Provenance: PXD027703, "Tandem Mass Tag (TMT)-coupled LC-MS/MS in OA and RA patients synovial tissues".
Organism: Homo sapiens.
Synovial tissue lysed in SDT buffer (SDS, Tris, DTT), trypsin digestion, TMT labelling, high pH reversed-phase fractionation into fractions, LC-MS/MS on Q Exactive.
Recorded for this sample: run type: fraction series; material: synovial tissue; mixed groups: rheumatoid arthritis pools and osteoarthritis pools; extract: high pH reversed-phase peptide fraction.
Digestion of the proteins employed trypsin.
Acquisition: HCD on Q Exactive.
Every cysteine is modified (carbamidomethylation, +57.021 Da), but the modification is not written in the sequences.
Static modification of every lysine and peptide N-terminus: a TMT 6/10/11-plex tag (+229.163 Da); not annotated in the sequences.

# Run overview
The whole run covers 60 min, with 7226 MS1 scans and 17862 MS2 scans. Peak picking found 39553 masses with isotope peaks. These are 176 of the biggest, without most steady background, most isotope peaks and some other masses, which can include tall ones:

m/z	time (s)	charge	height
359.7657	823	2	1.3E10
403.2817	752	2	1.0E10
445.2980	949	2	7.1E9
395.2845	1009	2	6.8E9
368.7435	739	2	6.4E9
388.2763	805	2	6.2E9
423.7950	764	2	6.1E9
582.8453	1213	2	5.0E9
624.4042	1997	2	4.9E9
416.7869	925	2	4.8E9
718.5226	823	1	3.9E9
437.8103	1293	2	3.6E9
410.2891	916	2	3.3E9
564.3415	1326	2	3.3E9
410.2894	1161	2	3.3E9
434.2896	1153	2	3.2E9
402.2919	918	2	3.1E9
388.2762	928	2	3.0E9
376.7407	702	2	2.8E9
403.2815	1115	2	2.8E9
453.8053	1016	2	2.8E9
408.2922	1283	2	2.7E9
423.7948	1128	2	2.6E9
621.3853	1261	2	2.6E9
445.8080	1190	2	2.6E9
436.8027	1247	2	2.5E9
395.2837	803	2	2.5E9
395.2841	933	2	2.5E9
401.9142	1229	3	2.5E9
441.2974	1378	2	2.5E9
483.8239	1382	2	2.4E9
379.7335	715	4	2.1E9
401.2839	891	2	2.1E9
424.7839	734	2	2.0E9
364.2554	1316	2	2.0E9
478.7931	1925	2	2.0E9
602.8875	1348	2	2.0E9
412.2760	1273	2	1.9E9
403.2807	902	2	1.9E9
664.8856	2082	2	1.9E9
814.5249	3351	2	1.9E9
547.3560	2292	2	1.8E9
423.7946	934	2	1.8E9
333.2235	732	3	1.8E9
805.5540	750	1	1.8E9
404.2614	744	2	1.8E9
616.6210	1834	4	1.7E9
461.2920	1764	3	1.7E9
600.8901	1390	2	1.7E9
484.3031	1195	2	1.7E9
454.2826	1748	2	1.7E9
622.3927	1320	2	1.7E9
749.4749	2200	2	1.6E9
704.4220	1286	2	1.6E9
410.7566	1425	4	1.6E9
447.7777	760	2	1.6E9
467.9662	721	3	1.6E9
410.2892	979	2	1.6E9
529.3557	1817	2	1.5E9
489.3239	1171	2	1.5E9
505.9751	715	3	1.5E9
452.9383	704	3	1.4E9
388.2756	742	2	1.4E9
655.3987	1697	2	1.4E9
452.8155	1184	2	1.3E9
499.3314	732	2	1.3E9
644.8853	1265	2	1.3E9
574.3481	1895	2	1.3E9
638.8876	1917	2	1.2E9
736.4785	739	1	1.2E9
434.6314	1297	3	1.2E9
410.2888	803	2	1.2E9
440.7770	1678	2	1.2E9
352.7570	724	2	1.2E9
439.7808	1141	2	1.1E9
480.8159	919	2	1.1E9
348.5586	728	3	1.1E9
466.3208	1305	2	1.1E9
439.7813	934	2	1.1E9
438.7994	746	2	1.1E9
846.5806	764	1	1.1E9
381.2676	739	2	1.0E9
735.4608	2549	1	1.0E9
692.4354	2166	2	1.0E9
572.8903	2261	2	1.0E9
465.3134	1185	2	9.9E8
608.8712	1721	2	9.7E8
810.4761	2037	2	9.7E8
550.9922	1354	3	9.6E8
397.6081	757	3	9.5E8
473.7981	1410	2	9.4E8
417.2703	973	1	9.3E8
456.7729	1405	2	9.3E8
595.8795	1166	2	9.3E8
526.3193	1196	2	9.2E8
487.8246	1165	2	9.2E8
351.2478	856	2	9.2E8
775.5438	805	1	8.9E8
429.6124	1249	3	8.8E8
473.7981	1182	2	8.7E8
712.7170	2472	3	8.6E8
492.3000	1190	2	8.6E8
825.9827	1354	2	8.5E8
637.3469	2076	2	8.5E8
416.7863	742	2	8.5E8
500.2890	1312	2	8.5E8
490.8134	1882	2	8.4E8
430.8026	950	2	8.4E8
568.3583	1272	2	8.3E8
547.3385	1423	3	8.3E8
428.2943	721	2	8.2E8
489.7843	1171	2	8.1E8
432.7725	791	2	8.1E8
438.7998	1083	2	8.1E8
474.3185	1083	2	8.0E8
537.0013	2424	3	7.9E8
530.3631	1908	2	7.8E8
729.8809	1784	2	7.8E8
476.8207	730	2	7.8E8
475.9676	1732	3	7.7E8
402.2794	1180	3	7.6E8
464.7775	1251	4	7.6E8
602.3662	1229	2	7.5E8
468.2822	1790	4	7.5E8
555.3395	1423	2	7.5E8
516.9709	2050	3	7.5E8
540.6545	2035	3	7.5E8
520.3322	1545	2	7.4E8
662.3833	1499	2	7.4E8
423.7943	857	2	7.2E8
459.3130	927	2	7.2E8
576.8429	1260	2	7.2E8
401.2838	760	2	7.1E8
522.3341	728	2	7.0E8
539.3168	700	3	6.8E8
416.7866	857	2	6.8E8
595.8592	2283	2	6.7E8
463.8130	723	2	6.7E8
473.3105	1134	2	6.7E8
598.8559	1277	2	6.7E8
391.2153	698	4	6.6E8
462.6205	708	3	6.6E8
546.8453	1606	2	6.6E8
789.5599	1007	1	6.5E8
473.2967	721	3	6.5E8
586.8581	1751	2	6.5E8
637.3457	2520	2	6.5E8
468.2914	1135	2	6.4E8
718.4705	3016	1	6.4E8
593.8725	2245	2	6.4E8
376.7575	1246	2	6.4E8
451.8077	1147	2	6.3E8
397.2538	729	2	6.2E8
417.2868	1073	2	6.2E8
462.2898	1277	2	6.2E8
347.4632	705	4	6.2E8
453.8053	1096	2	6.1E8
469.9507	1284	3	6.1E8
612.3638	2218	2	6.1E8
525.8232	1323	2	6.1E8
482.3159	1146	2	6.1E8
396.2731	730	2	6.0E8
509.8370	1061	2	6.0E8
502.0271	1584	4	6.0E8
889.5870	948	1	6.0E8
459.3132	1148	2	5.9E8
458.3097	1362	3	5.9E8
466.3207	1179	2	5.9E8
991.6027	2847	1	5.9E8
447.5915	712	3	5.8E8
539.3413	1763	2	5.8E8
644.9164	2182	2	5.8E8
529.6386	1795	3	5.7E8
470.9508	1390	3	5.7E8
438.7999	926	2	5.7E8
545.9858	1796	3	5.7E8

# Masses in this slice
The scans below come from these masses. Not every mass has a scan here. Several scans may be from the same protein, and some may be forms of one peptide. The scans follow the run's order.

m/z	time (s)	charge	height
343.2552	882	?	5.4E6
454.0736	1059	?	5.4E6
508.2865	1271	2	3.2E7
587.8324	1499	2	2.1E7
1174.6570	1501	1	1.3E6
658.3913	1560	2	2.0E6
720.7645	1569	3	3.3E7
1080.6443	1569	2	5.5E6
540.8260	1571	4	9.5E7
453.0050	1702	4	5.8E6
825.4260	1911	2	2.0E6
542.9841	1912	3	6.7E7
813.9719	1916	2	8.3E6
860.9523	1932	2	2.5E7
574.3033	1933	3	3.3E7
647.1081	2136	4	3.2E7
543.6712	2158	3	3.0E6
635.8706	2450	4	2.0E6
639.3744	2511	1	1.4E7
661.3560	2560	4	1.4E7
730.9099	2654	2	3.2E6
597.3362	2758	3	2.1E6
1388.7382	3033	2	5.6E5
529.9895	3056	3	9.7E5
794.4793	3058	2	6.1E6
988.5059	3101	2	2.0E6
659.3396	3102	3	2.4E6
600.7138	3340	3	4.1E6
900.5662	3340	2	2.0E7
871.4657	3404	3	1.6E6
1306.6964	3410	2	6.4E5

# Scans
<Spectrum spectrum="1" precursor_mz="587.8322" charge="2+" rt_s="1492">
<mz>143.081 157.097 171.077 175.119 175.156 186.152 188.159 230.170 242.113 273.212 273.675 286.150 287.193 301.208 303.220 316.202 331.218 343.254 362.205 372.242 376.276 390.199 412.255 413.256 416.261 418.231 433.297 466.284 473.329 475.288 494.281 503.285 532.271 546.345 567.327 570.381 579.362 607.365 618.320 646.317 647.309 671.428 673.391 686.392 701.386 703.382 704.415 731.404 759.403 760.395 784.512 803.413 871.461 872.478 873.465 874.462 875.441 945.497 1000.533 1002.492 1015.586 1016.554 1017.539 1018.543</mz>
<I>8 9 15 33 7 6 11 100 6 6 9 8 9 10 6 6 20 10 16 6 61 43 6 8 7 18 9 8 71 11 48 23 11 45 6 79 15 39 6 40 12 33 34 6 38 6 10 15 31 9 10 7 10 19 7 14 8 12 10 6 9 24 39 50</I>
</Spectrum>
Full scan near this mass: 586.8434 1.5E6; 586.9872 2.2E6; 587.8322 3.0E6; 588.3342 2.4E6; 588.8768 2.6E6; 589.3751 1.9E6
Top candidate: AACNLLQR
Certainty: confident
Peak annotations: 175.12 [y1] | 230.17 [tag ion] | 273.21 [a1] | 286.15 [y2-NH3] | 301.21 [b1] | 372.24 [b2] | 416.26 [y3] | 532.27 [b3] | 618.32 [a4] | 646.32 [b4] | 731.40 [a5] | 759.40 [b5] | 803.41 [y6] | 872.48 [b6] | 874.46 [y7] | 1000.53 [b7]

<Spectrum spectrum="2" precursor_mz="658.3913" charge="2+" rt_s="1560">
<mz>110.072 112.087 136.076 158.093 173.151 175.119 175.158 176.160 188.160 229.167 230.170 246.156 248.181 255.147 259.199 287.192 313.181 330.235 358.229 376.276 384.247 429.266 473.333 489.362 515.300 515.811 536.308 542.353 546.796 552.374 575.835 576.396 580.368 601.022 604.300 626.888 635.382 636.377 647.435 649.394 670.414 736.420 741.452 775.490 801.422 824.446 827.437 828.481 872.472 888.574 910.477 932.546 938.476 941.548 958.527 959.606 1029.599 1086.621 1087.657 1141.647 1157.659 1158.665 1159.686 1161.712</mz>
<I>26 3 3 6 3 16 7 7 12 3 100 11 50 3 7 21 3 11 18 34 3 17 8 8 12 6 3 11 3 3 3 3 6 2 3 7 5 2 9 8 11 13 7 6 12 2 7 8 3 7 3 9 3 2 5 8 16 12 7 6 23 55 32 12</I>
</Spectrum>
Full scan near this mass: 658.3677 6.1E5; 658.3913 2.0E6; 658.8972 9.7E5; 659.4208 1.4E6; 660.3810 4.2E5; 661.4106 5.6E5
Top candidate: GPPVSCIK
Certainty: fairly confident
Peak annotations: 230.17 [tag ion] | 259.20 [a1] | 287.19 [b1] | 376.28 [y1] | 384.25 [b2] | 489.36 [y2] | 515.30 [y7²⁺] | 552.37 [a4] | 580.37 [b4] | 649.39 [y3] | 736.42 [y4] | 827.44 [b6] | 932.55 [y6] | 1029.60 [y7]
Probable co-eluting peptide: QAIQASIK [z=2] - 429.27 [b2] | 542.35 [b3] | 576.40 [y3] | 647.44 [y4] | 670.41 [b4] | 741.45 [b5] | 775.49 [y5] | 828.48 [b6] | 888.57 [y6] | 959.61 [y7]

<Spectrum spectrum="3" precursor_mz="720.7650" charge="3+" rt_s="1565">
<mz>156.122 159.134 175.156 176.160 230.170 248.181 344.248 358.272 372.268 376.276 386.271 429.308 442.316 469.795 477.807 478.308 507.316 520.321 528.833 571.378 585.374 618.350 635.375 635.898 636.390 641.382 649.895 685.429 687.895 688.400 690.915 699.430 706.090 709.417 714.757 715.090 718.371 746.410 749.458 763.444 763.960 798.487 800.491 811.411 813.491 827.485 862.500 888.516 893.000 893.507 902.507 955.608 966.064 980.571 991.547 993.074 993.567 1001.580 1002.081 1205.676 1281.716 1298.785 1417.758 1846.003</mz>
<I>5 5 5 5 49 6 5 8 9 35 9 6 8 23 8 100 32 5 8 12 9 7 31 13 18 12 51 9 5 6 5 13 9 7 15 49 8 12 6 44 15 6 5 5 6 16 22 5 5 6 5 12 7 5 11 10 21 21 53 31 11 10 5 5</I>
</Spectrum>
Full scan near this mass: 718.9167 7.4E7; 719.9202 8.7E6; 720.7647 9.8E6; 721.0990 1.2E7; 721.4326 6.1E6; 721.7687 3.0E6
Top candidate: RKPDTIEVQQMK
Certainty: confident
Peak annotations: 230.17 [tag ion] | 372.27 [b2²⁺] | 376.28 [y1] | 386.27 [b1] | 469.80 [b4-NH3²⁺] | 478.31 [b4²⁺] | 507.32 [y2] | 520.32 [b5-NH3²⁺] | 528.83 [b5²⁺] | 585.37 [b6²⁺] | 618.35 [y3-NH3] | 635.38 [y3] | 641.38 [b7-NH3²⁺] | 649.90 [b7²⁺] | 690.92 [b8-NH3²⁺] | 699.43 [b8²⁺] | 714.76 [prec-H2O³⁺] | 715.09 [prec-NH3³⁺] | 746.41 [y4-NH3] | 827.49 [b10²⁺] | 862.50 [y5] | 893.00 [b11²⁺] | 893.51 [b11²⁺+i] | 955.61 [b4] | 991.55 [y6] | 1205.68 [y8] | 1298.79 [b7] | 1417.76 [y10]

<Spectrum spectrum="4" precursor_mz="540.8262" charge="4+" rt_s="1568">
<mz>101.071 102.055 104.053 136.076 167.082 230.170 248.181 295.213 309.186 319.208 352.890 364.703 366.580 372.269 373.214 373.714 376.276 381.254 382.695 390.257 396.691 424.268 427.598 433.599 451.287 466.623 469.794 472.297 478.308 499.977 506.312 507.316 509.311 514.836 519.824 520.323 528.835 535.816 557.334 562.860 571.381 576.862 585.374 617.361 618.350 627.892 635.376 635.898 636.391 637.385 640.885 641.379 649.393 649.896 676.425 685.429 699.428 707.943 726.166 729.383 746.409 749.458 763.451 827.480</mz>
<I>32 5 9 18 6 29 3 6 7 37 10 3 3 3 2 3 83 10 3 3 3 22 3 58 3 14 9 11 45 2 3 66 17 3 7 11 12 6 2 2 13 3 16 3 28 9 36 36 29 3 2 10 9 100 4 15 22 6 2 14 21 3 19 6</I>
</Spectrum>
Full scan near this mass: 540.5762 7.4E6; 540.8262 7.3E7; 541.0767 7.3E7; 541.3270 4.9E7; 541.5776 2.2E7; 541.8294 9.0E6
The same neutral mass as scan 3, in a different charge state and at about the same time. The peaks in common include scan 3's b4²⁺, b5²⁺, b6²⁺, b7²⁺, b8²⁺, y1, y2 and y3.
Top candidate: RKPDTIEVQQMK
Certainty: confident
Peak annotations: 101.07 [immonium Q] | 102.06 [immonium E] | 104.05 [immonium M] | 230.17 [tag ion] | 319.21 [b4³⁺] | 352.89 [b5³⁺] | 372.27 [b2²⁺] | 376.28 [y1] | 433.60 [b7³⁺] | 466.62 [b8³⁺] | 469.79 [b4-NH3²⁺] | 478.31 [b4²⁺] | 507.32 [y2] | 509.31 [b9³⁺] | 519.82 [b5-H2O²⁺] | 520.32 [b5-NH3²⁺] | 528.84 [b5²⁺] | 576.86 [b6-NH3²⁺] | 585.37 [b6²⁺] | 617.36 [y3-H2O] | 618.35 [y3-NH3] | 635.38 [y3] | 640.89 [b7-H2O²⁺] | 641.38 [b7-NH3²⁺] | 649.90 [b7²⁺] | 699.43 [b8²⁺] | 746.41 [y4-NH3]

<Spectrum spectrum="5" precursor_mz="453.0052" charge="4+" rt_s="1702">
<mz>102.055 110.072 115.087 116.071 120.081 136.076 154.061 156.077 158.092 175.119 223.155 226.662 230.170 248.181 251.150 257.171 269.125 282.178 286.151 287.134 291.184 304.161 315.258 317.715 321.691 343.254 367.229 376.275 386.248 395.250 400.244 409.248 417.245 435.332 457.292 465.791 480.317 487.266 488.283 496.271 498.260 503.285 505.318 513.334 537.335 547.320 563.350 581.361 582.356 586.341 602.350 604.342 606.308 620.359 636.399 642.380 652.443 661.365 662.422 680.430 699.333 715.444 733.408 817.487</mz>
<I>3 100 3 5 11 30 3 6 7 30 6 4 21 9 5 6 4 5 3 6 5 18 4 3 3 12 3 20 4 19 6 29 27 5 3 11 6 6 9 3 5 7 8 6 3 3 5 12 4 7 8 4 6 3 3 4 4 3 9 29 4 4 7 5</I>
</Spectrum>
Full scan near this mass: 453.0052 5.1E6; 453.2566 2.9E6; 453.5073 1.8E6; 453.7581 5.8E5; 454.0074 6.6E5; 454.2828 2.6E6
Top candidate: LHTVHLYNNALER
Certainty: confident
Peak annotations: 102.06 [immonium E] | 110.07 [immonium H] | 136.08 [immonium Y] | 158.09 [y1-NH3] | 175.12 [y1] | 223.16 [HL-CO internal] | 230.17 [tag ion] | 251.15 [HL internal] | 282.18 [b3-H2O²⁺] | 286.15 [y2-H2O] | 287.13 [y2-NH3] | 291.18 [b3²⁺] | 304.16 [y2] | 315.26 [a1] | 343.25 [b1] | 400.24 [b5-H2O²⁺] | 409.25 [b5²⁺] | 417.25 [y3] | 465.79 [b6²⁺] | 480.32 [b2] | 488.28 [y4] | 547.32 [b7²⁺] | 563.35 [b3-H2O] | 581.36 [b3] | 604.34 [b8²⁺] | 606.31 [y10-NH3²⁺] | 661.37 [b9²⁺] | 662.42 [b4-H2O] | 680.43 [b4] | 817.49 [b5]

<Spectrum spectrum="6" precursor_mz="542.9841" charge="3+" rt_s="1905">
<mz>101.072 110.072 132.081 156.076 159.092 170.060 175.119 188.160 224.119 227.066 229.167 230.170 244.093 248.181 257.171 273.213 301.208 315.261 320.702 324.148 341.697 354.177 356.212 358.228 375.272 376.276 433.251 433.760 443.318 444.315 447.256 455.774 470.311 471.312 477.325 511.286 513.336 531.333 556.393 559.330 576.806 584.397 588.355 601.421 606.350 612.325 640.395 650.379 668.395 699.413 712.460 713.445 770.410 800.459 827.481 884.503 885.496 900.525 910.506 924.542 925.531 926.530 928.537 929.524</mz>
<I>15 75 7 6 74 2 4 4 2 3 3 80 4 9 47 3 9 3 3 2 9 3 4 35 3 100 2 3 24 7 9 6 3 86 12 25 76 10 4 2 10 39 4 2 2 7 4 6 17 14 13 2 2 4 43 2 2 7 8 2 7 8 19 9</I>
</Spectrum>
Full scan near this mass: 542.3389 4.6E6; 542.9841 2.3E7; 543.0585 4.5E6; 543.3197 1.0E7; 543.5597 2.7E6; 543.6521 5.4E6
Top candidate: AGIIQDTWHK
Certainty: confident
Peak annotations: 101.07 [immonium Q] | 110.07 [immonium H] | 159.09 [immonium W] | 230.17 [tag ion] | 244.09 [QD internal] | 257.17 [y2²⁺] | 273.21 [a1] | 301.21 [b1] | 324.15 [WH internal] | 341.70 [y3-NH3²⁺] | 358.23 [b2] | 376.28 [y1] | 443.32 [a3] | 471.31 [b3] | 513.34 [y2] | 584.40 [b4] | 699.41 [y3] | 712.46 [b5] | 800.46 [y4] | 827.48 [b6] | 928.54 [b7]

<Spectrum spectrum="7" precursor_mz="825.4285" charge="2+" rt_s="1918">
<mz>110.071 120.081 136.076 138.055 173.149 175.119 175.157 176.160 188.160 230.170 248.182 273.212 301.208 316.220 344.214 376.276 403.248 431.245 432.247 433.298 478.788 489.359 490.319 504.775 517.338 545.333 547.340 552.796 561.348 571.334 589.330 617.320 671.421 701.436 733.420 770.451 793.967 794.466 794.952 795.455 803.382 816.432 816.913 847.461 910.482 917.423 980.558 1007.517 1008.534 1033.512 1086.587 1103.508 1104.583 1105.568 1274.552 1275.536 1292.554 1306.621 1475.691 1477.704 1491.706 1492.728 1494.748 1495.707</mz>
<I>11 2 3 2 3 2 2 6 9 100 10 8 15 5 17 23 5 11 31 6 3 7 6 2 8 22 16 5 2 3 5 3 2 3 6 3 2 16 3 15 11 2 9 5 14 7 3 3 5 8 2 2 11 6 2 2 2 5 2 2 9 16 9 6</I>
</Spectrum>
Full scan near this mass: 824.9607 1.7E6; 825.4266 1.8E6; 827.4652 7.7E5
Top candidate: NSWGENWGNK
Certainty: confident
Peak annotations: 230.17 [tag ion] | 316.22 [a1] | 344.21 [b1] | 376.28 [y1] | 403.25 [a2] | 431.25 [b2] | 490.32 [y2] | 547.34 [y3] | 589.33 [a3] | 617.32 [b3] | 733.42 [y4] | 803.38 [b5] | 816.43 [prec-H2O²⁺] | 816.91 [prec-NH3²⁺] | 847.46 [y5] | 917.42 [b6] | 1033.51 [y7] | 1103.51 [b7] | 1274.55 [b9] | 1306.62 [y9]

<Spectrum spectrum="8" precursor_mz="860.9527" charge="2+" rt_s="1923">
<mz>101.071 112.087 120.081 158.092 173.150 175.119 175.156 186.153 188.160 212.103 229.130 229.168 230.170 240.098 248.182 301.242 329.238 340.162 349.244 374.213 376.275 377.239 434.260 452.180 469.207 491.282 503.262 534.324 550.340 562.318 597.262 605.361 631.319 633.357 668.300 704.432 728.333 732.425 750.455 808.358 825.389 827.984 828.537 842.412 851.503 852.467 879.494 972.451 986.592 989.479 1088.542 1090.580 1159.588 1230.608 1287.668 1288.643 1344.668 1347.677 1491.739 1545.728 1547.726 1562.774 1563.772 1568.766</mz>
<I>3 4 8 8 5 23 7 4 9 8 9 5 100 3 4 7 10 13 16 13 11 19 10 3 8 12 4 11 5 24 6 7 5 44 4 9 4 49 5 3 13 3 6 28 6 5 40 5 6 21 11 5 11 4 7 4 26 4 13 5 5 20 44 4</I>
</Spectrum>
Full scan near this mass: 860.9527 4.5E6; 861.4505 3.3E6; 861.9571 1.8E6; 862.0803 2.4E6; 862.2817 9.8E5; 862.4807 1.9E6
Top candidate: FGGAAVFPNQEQAR
Certainty: confident
Peak annotations: 101.07 [immonium Q] | 112.09 [immonium R-NH3] | 120.08 [immonium F] | 158.09 [y1-NH3] | 175.12 [y1] | 212.10 [PN internal] | 229.13 [y2-NH3] | 230.17 [tag ion] | 340.16 [PNQ internal] | 349.24 [a1] | 374.21 [y3] | 377.24 [b1] | 434.26 [b2] | 469.21 [PNQE internal] | 491.28 [b3] | 503.26 [y4] | 534.32 [a4] | 562.32 [b4] | 597.26 [PNQEQ internal] | 605.36 [a5] | 631.32 [y5] | 633.36 [b5] | 668.30 [PNQEQA internal] | 704.43 [a6] | 728.33 [y6-NH3] | 732.43 [b6] | 825.39 [y7-NH3] | 842.41 [y7] | 851.50 [a7] | 879.49 [b7] | 972.45 [y8-NH3] | 989.48 [y8] | 1088.54 [y9] | 1090.58 [b9] | 1159.59 [y10] | 1344.67 [y13] | 1347.68 [b11]

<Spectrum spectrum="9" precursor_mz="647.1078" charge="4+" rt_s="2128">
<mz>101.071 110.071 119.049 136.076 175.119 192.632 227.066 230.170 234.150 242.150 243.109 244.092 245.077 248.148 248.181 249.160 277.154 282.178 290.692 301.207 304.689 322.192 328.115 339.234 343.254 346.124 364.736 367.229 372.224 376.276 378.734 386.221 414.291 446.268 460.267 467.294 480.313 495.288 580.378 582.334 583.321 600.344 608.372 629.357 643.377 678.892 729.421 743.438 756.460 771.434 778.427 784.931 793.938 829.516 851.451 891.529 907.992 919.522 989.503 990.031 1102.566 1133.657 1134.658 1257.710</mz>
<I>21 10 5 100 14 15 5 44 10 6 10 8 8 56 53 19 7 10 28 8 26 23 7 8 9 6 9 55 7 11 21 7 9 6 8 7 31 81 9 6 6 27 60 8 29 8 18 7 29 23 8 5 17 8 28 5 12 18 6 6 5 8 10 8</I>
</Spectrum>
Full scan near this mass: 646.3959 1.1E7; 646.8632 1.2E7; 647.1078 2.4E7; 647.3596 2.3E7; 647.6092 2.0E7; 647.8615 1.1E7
Top candidate: none found

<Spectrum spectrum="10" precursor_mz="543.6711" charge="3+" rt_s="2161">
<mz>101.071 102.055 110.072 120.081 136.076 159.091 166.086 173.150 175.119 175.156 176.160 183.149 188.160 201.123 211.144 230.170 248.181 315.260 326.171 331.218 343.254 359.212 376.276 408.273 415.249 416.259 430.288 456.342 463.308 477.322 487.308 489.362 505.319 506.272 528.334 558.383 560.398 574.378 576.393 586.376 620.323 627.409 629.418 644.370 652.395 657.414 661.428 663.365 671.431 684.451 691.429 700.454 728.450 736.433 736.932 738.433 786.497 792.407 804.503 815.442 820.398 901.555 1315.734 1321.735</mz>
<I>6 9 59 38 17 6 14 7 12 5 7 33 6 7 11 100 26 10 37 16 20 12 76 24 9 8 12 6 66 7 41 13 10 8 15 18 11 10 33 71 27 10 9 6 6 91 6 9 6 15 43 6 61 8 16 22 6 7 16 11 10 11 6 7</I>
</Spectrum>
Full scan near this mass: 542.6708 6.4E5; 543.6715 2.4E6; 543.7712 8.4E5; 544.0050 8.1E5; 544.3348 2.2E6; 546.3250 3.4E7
Top candidate: TVGVAAPLDLSK
Certainty: confident
Peak annotations: 183.15 [PL-CO internal] | 201.12 [LS internal] | 211.14 [PL internal] | 230.17 [tag ion] | 326.17 [PLD internal] | 331.22 [b1] | 376.28 [y1] | 430.29 [b2] | 463.31 [y2] | 487.31 [b3] | 558.38 [y3-H2O] | 576.39 [y3] | 586.38 [b4] | 629.42 [a5] | 657.41 [b5] | 700.45 [a6] | 728.45 [b6] | 786.50 [y5-H2O] | 804.50 [y5] | 901.56 [y6]

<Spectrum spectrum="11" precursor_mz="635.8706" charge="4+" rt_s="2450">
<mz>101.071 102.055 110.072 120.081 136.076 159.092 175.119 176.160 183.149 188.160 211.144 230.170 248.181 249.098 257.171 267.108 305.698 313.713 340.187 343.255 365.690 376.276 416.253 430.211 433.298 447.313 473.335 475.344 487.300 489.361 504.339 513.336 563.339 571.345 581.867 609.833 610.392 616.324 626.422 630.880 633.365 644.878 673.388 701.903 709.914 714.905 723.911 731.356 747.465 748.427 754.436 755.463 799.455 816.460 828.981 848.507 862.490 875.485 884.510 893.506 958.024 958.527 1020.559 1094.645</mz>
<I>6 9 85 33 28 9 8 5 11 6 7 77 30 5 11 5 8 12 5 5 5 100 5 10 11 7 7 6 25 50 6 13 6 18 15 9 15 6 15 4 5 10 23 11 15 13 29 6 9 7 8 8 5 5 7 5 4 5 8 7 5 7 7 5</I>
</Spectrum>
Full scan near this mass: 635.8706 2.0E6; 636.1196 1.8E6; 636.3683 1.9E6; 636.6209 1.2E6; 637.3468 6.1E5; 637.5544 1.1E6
Top candidate: WAEKPAFGTPLEEHLK
Certainty: confident
Peak annotations: 102.06 [immonium E] | 110.07 [immonium H] | 120.08 [immonium F] | 159.09 [immonium W] | 183.15 [PL-CO internal] | 211.14 [PL internal] | 230.17 [tag ion] | 249.10 [EH-H2O internal] | 267.11 [EH internal] | 313.71 [y3²⁺] | 340.19 [PLE internal] | 376.28 [y1] | 416.25 [b1] | 487.30 [b4²⁺] | 489.36 [y2] | 571.35 [b6²⁺] | 616.32 [b3] | 626.42 [y3] | 644.88 [b7²⁺] | 673.39 [b8²⁺] | 714.91 [b9-H2O²⁺] | 723.91 [b9²⁺] | 755.46 [y4] | 828.98 [b11²⁺] | 884.51 [y5] | 893.51 [b12²⁺] | 958.02 [b13²⁺] | 958.53 [b13²⁺+i] | 1094.65 [y7]

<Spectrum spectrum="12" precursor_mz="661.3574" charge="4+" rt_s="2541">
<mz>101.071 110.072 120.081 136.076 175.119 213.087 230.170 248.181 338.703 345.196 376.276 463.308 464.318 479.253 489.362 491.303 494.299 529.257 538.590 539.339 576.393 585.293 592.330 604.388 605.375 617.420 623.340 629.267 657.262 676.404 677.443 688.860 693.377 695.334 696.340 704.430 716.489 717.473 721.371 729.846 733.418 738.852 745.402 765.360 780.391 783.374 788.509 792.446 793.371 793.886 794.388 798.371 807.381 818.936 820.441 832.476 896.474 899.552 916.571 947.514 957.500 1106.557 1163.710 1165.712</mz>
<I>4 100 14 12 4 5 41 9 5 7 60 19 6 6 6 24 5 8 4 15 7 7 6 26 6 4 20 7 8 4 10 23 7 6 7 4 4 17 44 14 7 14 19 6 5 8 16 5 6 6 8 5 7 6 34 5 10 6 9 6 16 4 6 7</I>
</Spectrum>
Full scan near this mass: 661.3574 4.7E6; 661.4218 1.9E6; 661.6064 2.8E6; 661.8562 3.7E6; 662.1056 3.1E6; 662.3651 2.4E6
Top candidate: NFTEVHPDYGSHIQALLDK
Certainty: confident
Peak annotations: 101.07 [immonium Q] | 110.07 [immonium H] | 120.08 [immonium F] | 136.08 [immonium Y] | 213.09 [PD internal] | 230.17 [tag ion] | 376.28 [y1] | 479.25 [b6²⁺] | 491.30 [y2] | 538.59 [b12³⁺] | 585.29 [b8²⁺] | 592.33 [b3] | 604.39 [y3] | 657.26 [PDYGSH internal] | 693.38 [a4] | 695.33 [b10²⁺] | 717.47 [y4] | 721.37 [b4] | 729.85 [b11-H2O²⁺] | 738.85 [b11²⁺] | 788.51 [y5] | 792.45 [a5] | 798.37 [b12-H2O²⁺] | 807.38 [b12²⁺] | 820.44 [b5] | 916.57 [y6] | 957.50 [b6]

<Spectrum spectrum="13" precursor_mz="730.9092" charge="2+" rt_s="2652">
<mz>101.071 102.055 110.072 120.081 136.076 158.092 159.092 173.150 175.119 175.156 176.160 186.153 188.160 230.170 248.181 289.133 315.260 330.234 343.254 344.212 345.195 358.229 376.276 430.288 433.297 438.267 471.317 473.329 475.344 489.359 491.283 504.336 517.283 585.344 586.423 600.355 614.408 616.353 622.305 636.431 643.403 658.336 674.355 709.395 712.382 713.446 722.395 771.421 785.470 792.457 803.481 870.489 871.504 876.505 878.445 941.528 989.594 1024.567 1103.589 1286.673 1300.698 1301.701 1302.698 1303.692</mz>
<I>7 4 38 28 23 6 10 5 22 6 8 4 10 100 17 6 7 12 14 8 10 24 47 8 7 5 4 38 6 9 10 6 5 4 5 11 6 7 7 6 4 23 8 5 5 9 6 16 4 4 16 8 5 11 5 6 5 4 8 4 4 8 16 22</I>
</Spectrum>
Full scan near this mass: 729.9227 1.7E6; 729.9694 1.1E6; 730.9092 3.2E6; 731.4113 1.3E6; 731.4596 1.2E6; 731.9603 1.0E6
Top candidate: QANDLVATLMR
Certainty: confident
Peak annotations: 101.07 [immonium Q] | 158.09 [y1-NH3] | 175.12 [y1] | 230.17 [tag ion] | 289.13 [y2-NH3] | 330.23 [a1] | 358.23 [b1] | 658.34 [b4] | 722.40 [prec-NH3²⁺] | 771.42 [b5] | 785.47 [y7-H2O] | 803.48 [y7] | 870.49 [b6] | 941.53 [b7] | 1024.57 [b8-H2O] | 1103.59 [y10]

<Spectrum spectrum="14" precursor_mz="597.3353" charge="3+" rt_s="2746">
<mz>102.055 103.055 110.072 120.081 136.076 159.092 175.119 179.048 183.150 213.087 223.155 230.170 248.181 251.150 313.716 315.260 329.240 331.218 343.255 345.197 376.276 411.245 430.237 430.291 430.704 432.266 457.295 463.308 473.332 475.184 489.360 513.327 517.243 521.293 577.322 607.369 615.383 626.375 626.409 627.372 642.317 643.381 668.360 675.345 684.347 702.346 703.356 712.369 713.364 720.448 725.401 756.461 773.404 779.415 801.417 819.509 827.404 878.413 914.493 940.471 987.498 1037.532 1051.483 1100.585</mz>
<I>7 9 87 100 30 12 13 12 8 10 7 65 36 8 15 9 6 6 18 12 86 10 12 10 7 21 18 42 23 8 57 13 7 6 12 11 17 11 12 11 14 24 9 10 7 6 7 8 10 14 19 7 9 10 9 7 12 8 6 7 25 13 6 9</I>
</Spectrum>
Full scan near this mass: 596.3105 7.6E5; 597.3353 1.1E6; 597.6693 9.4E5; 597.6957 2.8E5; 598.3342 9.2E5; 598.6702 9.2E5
Top candidate: ISM(ox)PDFDLHLK
Certainty: doubtful
Peak annotations: 110.07 [immonium H] | 120.08 [immonium F] | 230.17 [tag ion] | 313.72 [y3²⁺] | 315.26 [a1] | 343.26 [b1] | 376.28 [y1] | 430.29 [b2] | 475.18 [PDFD internal] | 489.36 [y2] | 513.33 [b3-CH4SO] | 577.32 [b3] | 626.41 [y3] | 642.32 [b9-H2O²⁺] | 725.40 [b5-CH4SO] | 987.50 [b7-CH4SO] | 1051.48 [b7] | 1100.59 [b8-CH4SO]

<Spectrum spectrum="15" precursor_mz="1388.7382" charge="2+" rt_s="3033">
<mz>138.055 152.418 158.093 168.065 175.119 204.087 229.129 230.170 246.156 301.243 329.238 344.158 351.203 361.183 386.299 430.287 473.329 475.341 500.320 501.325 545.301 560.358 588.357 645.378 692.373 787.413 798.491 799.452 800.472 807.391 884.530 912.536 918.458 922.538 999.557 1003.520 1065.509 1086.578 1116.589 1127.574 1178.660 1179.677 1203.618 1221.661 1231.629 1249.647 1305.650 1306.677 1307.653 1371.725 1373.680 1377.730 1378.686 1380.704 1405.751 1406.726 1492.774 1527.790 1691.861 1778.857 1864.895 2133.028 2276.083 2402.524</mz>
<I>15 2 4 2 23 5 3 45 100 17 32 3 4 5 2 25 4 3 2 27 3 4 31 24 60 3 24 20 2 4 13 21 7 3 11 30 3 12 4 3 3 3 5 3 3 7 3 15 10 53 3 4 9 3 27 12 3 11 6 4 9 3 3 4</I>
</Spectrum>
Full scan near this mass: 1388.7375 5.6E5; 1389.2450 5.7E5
Top candidate: VTASGPGLSSYGVPASLPVDFAIDAR
Certainty: confident
Peak annotations: 158.09 [y1-NH3] | 175.12 [y1] | 229.13 [y2-NH3] | 230.17 [tag ion] | 246.16 [y2] | 301.24 [a1] | 329.24 [b1] | 344.16 [y3-NH3] | 361.18 [y3] | 430.29 [b2] | 473.33 [a3] | 501.33 [b3] | 545.30 [y5] | 560.36 [a4] | 588.36 [b4] | 645.38 [b5] | 692.37 [y6] | 799.45 [b7] | 807.39 [y7] | 912.54 [b8] | 999.56 [b9] | 1003.52 [y9] | 1116.59 [y10] | 1221.66 [a11] | 1249.65 [b11] | 1306.68 [b12] | 1371.73 [y13] | 1405.75 [b13]

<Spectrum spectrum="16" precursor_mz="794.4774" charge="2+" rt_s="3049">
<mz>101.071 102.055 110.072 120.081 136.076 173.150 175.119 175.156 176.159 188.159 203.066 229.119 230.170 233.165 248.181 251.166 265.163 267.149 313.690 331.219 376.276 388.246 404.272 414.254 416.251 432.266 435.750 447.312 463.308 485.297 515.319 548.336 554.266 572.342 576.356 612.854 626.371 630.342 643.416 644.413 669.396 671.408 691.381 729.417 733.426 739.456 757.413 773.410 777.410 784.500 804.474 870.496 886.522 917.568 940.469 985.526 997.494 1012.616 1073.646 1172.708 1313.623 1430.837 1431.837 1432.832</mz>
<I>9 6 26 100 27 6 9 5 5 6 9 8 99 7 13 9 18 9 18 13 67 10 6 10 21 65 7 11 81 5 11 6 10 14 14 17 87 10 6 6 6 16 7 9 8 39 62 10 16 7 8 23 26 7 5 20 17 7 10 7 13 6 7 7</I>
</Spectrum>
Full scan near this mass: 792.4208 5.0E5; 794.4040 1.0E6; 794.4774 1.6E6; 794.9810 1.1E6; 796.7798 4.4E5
Top candidate: WVGVILDEAK
Certainty: confident
Peak annotations: 102.06 [immonium E] | 230.17 [tag ion] | 376.28 [y1] | 416.25 [b1] | 447.31 [y2] | 515.32 [b2] | 572.34 [b3] | 576.36 [y3] | 643.42 [a4] | 671.41 [b4] | 691.38 [y4] | 784.50 [b5] | 804.47 [y5] | 917.57 [y6] | 1012.62 [b7] | 1073.65 [y8] | 1172.71 [y9]

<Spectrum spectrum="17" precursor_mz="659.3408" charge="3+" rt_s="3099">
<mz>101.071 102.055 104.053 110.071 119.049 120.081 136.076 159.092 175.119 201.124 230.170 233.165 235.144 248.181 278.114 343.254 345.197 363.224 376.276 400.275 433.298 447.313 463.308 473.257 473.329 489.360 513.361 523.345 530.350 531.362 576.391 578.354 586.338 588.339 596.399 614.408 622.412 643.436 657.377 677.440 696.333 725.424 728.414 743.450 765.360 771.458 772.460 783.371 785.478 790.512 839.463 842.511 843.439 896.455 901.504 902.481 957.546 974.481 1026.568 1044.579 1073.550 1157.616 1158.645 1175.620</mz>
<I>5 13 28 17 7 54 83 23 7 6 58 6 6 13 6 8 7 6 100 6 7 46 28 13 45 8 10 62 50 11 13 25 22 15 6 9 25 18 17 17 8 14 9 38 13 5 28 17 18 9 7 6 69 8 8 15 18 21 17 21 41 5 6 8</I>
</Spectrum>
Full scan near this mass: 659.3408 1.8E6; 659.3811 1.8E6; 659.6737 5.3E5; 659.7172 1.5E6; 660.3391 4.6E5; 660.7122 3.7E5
Top candidate: DQLAADMYNFMAK
Certainty: confident
Peak annotations: 101.07 [immonium Q] | 104.05 [immonium M] | 120.08 [immonium F] | 136.08 [immonium Y] | 230.17 [tag ion] | 345.20 [b1] | 376.28 [y1] | 447.31 [y2] | 473.26 [b2] | 578.35 [y3] | 586.34 [b3] | 657.38 [b4] | 725.42 [y4] | 728.41 [b5] | 839.46 [y5] | 843.44 [b6] | 974.48 [b7]

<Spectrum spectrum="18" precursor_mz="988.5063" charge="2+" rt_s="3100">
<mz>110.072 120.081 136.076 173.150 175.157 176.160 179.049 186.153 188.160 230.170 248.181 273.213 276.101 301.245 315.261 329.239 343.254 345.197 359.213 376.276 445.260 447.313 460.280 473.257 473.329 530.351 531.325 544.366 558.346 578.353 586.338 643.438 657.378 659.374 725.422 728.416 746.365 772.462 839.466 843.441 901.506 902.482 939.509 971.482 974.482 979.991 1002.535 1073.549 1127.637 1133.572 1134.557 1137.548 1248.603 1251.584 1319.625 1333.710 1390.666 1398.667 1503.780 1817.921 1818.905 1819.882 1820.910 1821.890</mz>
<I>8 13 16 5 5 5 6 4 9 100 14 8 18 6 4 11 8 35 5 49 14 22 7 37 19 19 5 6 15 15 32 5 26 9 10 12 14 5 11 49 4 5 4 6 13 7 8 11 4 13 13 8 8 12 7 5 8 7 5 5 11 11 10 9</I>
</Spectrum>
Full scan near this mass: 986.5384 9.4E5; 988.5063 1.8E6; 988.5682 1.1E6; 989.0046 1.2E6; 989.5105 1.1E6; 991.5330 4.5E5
Same neutral mass as scan 17, at another charge and at about the same time. The peaks in common include scan 17's b5, b6, b7, y1, y2, y3, y4 and y5.
Top candidate: DQLAADMYNFMAK
Certainty: confident
Peak annotations: 120.08 [immonium F] | 136.08 [immonium Y] | 230.17 [tag ion] | 345.20 [b1] | 376.28 [y1] | 445.26 [a2] | 447.31 [y2] | 473.26 [b2] | 558.35 [a3] | 578.35 [y3] | 586.34 [b3] | 657.38 [b4] | 725.42 [y4] | 728.42 [b5] | 839.47 [y5] | 843.44 [b6] | 974.48 [b7] | 979.99 [prec-NH3²⁺] | 1002.54 [y6] | 1133.57 [y7] | 1137.55 [b8] | 1248.60 [y8] | 1251.58 [b9] | 1319.63 [y9] | 1390.67 [y10] | 1398.67 [b10]

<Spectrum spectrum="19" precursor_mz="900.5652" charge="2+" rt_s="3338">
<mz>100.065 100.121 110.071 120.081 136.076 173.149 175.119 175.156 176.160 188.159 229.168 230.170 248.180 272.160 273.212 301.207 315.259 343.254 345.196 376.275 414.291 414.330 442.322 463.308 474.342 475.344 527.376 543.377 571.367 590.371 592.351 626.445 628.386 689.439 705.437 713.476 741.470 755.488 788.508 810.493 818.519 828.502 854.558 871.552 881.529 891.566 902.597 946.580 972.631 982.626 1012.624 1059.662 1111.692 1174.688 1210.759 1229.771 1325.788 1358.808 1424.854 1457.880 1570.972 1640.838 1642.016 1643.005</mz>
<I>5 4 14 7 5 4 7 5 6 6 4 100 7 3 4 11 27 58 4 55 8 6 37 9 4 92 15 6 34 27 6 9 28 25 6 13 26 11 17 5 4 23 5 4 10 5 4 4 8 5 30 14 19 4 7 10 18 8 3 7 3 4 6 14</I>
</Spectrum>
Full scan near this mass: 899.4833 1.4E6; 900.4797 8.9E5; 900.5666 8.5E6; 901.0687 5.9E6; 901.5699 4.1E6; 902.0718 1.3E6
Top candidate: LVEGLSALVVDVK
Certainty: confident
Peak annotations: 230.17 [tag ion] | 272.16 [LSA internal] | 315.26 [a1] | 343.25 [b1] | 376.28 [y1] | 414.33 [a2] | 442.32 [b2] | 475.34 [y2] | 571.37 [b3] | 590.37 [y3] | 628.39 [b4] | 689.44 [y4] | 713.48 [a5] | 741.47 [b5] | 788.51 [y5] | 810.49 [b6-H2O] | 828.50 [b6] | 881.53 [b7-H2O] | 891.57 [prec-H2O²⁺] | 972.63 [y7] | 1012.62 [b8] | 1059.66 [y8] | 1111.69 [b9] | 1210.76 [b10] | 1229.77 [y10] | 1325.79 [b11] | 1358.81 [y11] | 1424.85 [b12] | 1457.88 [y12]

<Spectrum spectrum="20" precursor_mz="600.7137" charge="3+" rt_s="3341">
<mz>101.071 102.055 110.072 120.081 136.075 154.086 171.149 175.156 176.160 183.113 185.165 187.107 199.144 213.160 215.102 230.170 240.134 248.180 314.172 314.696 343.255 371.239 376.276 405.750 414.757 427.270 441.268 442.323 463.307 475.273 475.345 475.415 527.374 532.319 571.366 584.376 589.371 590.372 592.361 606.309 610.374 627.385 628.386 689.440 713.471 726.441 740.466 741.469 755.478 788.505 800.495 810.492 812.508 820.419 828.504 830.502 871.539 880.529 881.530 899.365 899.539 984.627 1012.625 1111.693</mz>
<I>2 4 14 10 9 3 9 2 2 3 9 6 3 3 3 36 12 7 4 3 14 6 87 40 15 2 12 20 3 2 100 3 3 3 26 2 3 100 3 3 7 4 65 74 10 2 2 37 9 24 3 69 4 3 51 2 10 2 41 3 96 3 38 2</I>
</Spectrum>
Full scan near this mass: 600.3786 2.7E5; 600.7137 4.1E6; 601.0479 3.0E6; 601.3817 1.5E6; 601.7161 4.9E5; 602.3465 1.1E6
Same neutral mass as scan 19, in a different charge state and at about the same time. Recurring here: that scan's b6, b8, b9, y1, y2, y3, y4 and y5.
Top candidate: LVEGLSALVVDVK
Certainty: confident
Peak annotations: 102.06 [immonium E] | 171.15 [VV-CO internal] | 185.17 [LV-CO internal] | 187.11 [VD-CO internal] | 199.14 [VV internal] | 213.16 [LV internal] | 215.10 [VD internal] | 230.17 [tag ion] | 314.17 [VVD internal] | 343.26 [b1] | 376.28 [y1] | 442.32 [b2] | 475.35 [y2] | 571.37 [b3] | 590.37 [y3] | 610.37 [b4-H2O] | 628.39 [b4] | 689.44 [y4] | 741.47 [b5] | 788.51 [y5] | 810.49 [b6-H2O] | 828.50 [b6] | 881.53 [b7-H2O] | 899.54 [b7] | 984.63 [a8] | 1012.63 [b8] | 1111.69 [b9]

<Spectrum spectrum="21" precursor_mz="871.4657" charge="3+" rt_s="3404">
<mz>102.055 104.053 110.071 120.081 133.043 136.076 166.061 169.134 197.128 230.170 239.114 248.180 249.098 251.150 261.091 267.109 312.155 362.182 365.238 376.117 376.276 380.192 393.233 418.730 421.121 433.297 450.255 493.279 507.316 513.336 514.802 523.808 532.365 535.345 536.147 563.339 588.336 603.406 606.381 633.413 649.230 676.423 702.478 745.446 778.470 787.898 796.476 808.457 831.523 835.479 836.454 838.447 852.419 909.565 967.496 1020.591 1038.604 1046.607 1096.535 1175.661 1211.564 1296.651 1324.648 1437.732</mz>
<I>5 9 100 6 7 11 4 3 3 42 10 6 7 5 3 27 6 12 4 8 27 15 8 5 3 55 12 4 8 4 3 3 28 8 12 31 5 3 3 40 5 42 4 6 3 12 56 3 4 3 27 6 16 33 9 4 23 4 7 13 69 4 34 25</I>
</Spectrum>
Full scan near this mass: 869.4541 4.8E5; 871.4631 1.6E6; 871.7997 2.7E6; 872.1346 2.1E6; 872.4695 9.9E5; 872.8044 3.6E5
Top candidate: YGIICMEDLIHEIYTVGK
Certainty: confident
Peak annotations: 102.06 [immonium E] | 104.05 [immonium M] | 110.07 [immonium H] | 133.04 [immonium C(cam)] | 136.08 [immonium Y] | 230.17 [tag ion] | 239.11 [HE-CO internal] | 249.10 [HE-H2O internal] | 251.15 [IH internal] | 261.09 [ME internal] | 267.11 [HE internal] | 362.18 [IHE-H2O internal] | 365.24 [a1] | 376.12 [MED internal] | 376.28 [y1] | 380.19 [IHE internal] | 393.23 [b1] | 421.12 [CME internal] | 433.30 [y2] | 450.26 [b2] | 493.28 [LIHE internal] | 532.37 [y3] | 535.35 [a3] | 536.15 [CMED internal] | 563.34 [b3] | 588.34 [y8²⁺] | 633.41 [y4] | 676.42 [b4] | 778.47 [y5-H2O] | 787.90 [b11²⁺] | 796.48 [y5] | 808.46 [a5] | 836.45 [b5] | 852.42 [b12²⁺] | 909.57 [y6] | 967.50 [b6] | 1020.59 [y7-H2O] | 1038.60 [y7] | 1096.54 [b7] | 1175.66 [y8] | 1211.56 [b8] | 1296.65 [a9] | 1324.65 [b9] | 1437.73 [b10]

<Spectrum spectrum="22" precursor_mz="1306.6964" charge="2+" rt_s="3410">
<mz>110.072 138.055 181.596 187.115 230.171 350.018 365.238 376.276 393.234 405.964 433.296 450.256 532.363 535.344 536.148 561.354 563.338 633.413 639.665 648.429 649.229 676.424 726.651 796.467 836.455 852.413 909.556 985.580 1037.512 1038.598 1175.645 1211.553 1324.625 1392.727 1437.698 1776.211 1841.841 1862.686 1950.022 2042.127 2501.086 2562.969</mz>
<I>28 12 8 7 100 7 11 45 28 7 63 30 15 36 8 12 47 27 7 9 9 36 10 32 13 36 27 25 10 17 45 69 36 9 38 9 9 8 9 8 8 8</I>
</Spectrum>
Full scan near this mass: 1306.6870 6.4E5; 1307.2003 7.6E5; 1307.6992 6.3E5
Same neutral mass as scan 21, at another charge and at about the same time. The peaks in common include that scan's y1, y2, y3, y4, y5, y6, y7 and y8.
Top candidate: YGIICMEDLIHEIYTVGK
Certainty: confident
Peak annotations: 110.07 [immonium H] | 230.17 [tag ion] | 365.24 [a1] | 376.28 [y1] | 393.23 [b1] | 433.30 [y2] | 450.26 [b2] | 532.36 [y3] | 535.34 [a3] | 536.15 [CMED internal] | 563.34 [b3] | 633.41 [y4] | 648.43 [a4] | 676.42 [b4] | 796.47 [y5] | 836.46 [b5] | 852.41 [b12²⁺] | 909.56 [y6] | 1038.60 [y7] | 1175.65 [y8] | 1211.55 [b8] | 1324.63 [b9]

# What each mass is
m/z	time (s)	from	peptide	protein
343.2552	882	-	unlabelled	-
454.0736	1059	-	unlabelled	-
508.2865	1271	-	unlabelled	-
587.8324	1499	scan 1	AACNLLQR	PFKP
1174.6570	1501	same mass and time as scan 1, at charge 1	AACNLLQR	PFKP
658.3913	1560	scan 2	GPPVSCIK	LTF
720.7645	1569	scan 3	RKPDTIEVQQMK	MSN (or a close relative)
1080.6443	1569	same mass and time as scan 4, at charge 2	RKPDTIEVQQMK	MSN (or a close relative)
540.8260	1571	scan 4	RKPDTIEVQQMK	MSN (or a close relative)
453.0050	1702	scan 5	LHTVHLYNNALER	PODN
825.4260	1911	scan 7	NSWGENWGNK	CTSK
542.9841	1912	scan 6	AGIIQDTWHK	RRBP1
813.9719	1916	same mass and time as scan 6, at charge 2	AGIIQDTWHK	RRBP1
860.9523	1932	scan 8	FGGAAVFPNQEQAR	TYMP
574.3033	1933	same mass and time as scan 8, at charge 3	FGGAAVFPNQEQAR	TYMP
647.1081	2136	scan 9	unlabelled	-
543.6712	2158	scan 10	TVGVAAPLDLSK	FLNB
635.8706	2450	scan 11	WAEKPAFGTPLEEHLK	ARHGAP17
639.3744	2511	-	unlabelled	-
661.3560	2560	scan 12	NFTEVHPDYGSHIQALLDK	CAT
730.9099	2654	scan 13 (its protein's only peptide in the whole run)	QANDLVATLMR	MYO1F (rests on one peptide)
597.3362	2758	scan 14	ISM(ox)PDFDLHLK (only a guess)	AHNAK, if the peptide is right
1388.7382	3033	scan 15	VTASGPGLSSYGVPASLPVDFAIDAR	FLNB
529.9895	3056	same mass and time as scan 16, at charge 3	WVGVILDEAK	DCTN1
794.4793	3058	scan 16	WVGVILDEAK	DCTN1
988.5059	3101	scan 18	DQLAADMYNFMAK	ARHGAP17
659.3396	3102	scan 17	DQLAADMYNFMAK	ARHGAP17
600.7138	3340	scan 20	LVEGLSALVVDVK	TYMP
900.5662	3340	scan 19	LVEGLSALVVDVK	TYMP
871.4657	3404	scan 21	YGIICMEDLIHEIYTVGK	RPL7
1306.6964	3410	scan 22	YGIICMEDLIHEIYTVGK	RPL7

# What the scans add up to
- Scans 8, 19 and 20: 2 peptides of Thymidine phosphorylase (TYMP, P19971). These scans cover residues 223-249 of its 482 residues.
- Scans 10 and 15: 2 peptides of Filamin-B (FLNB, O75369). These scans cover residues 935-946 and 1520-1545 of its 2602 residues.
- Scans 11, 17 and 18: 2 peptides of Rho GTPase-activating protein 17 (ARHGAP17, Q68EM7). These scans cover residues 192-204 and 244-259 of its 881 residues.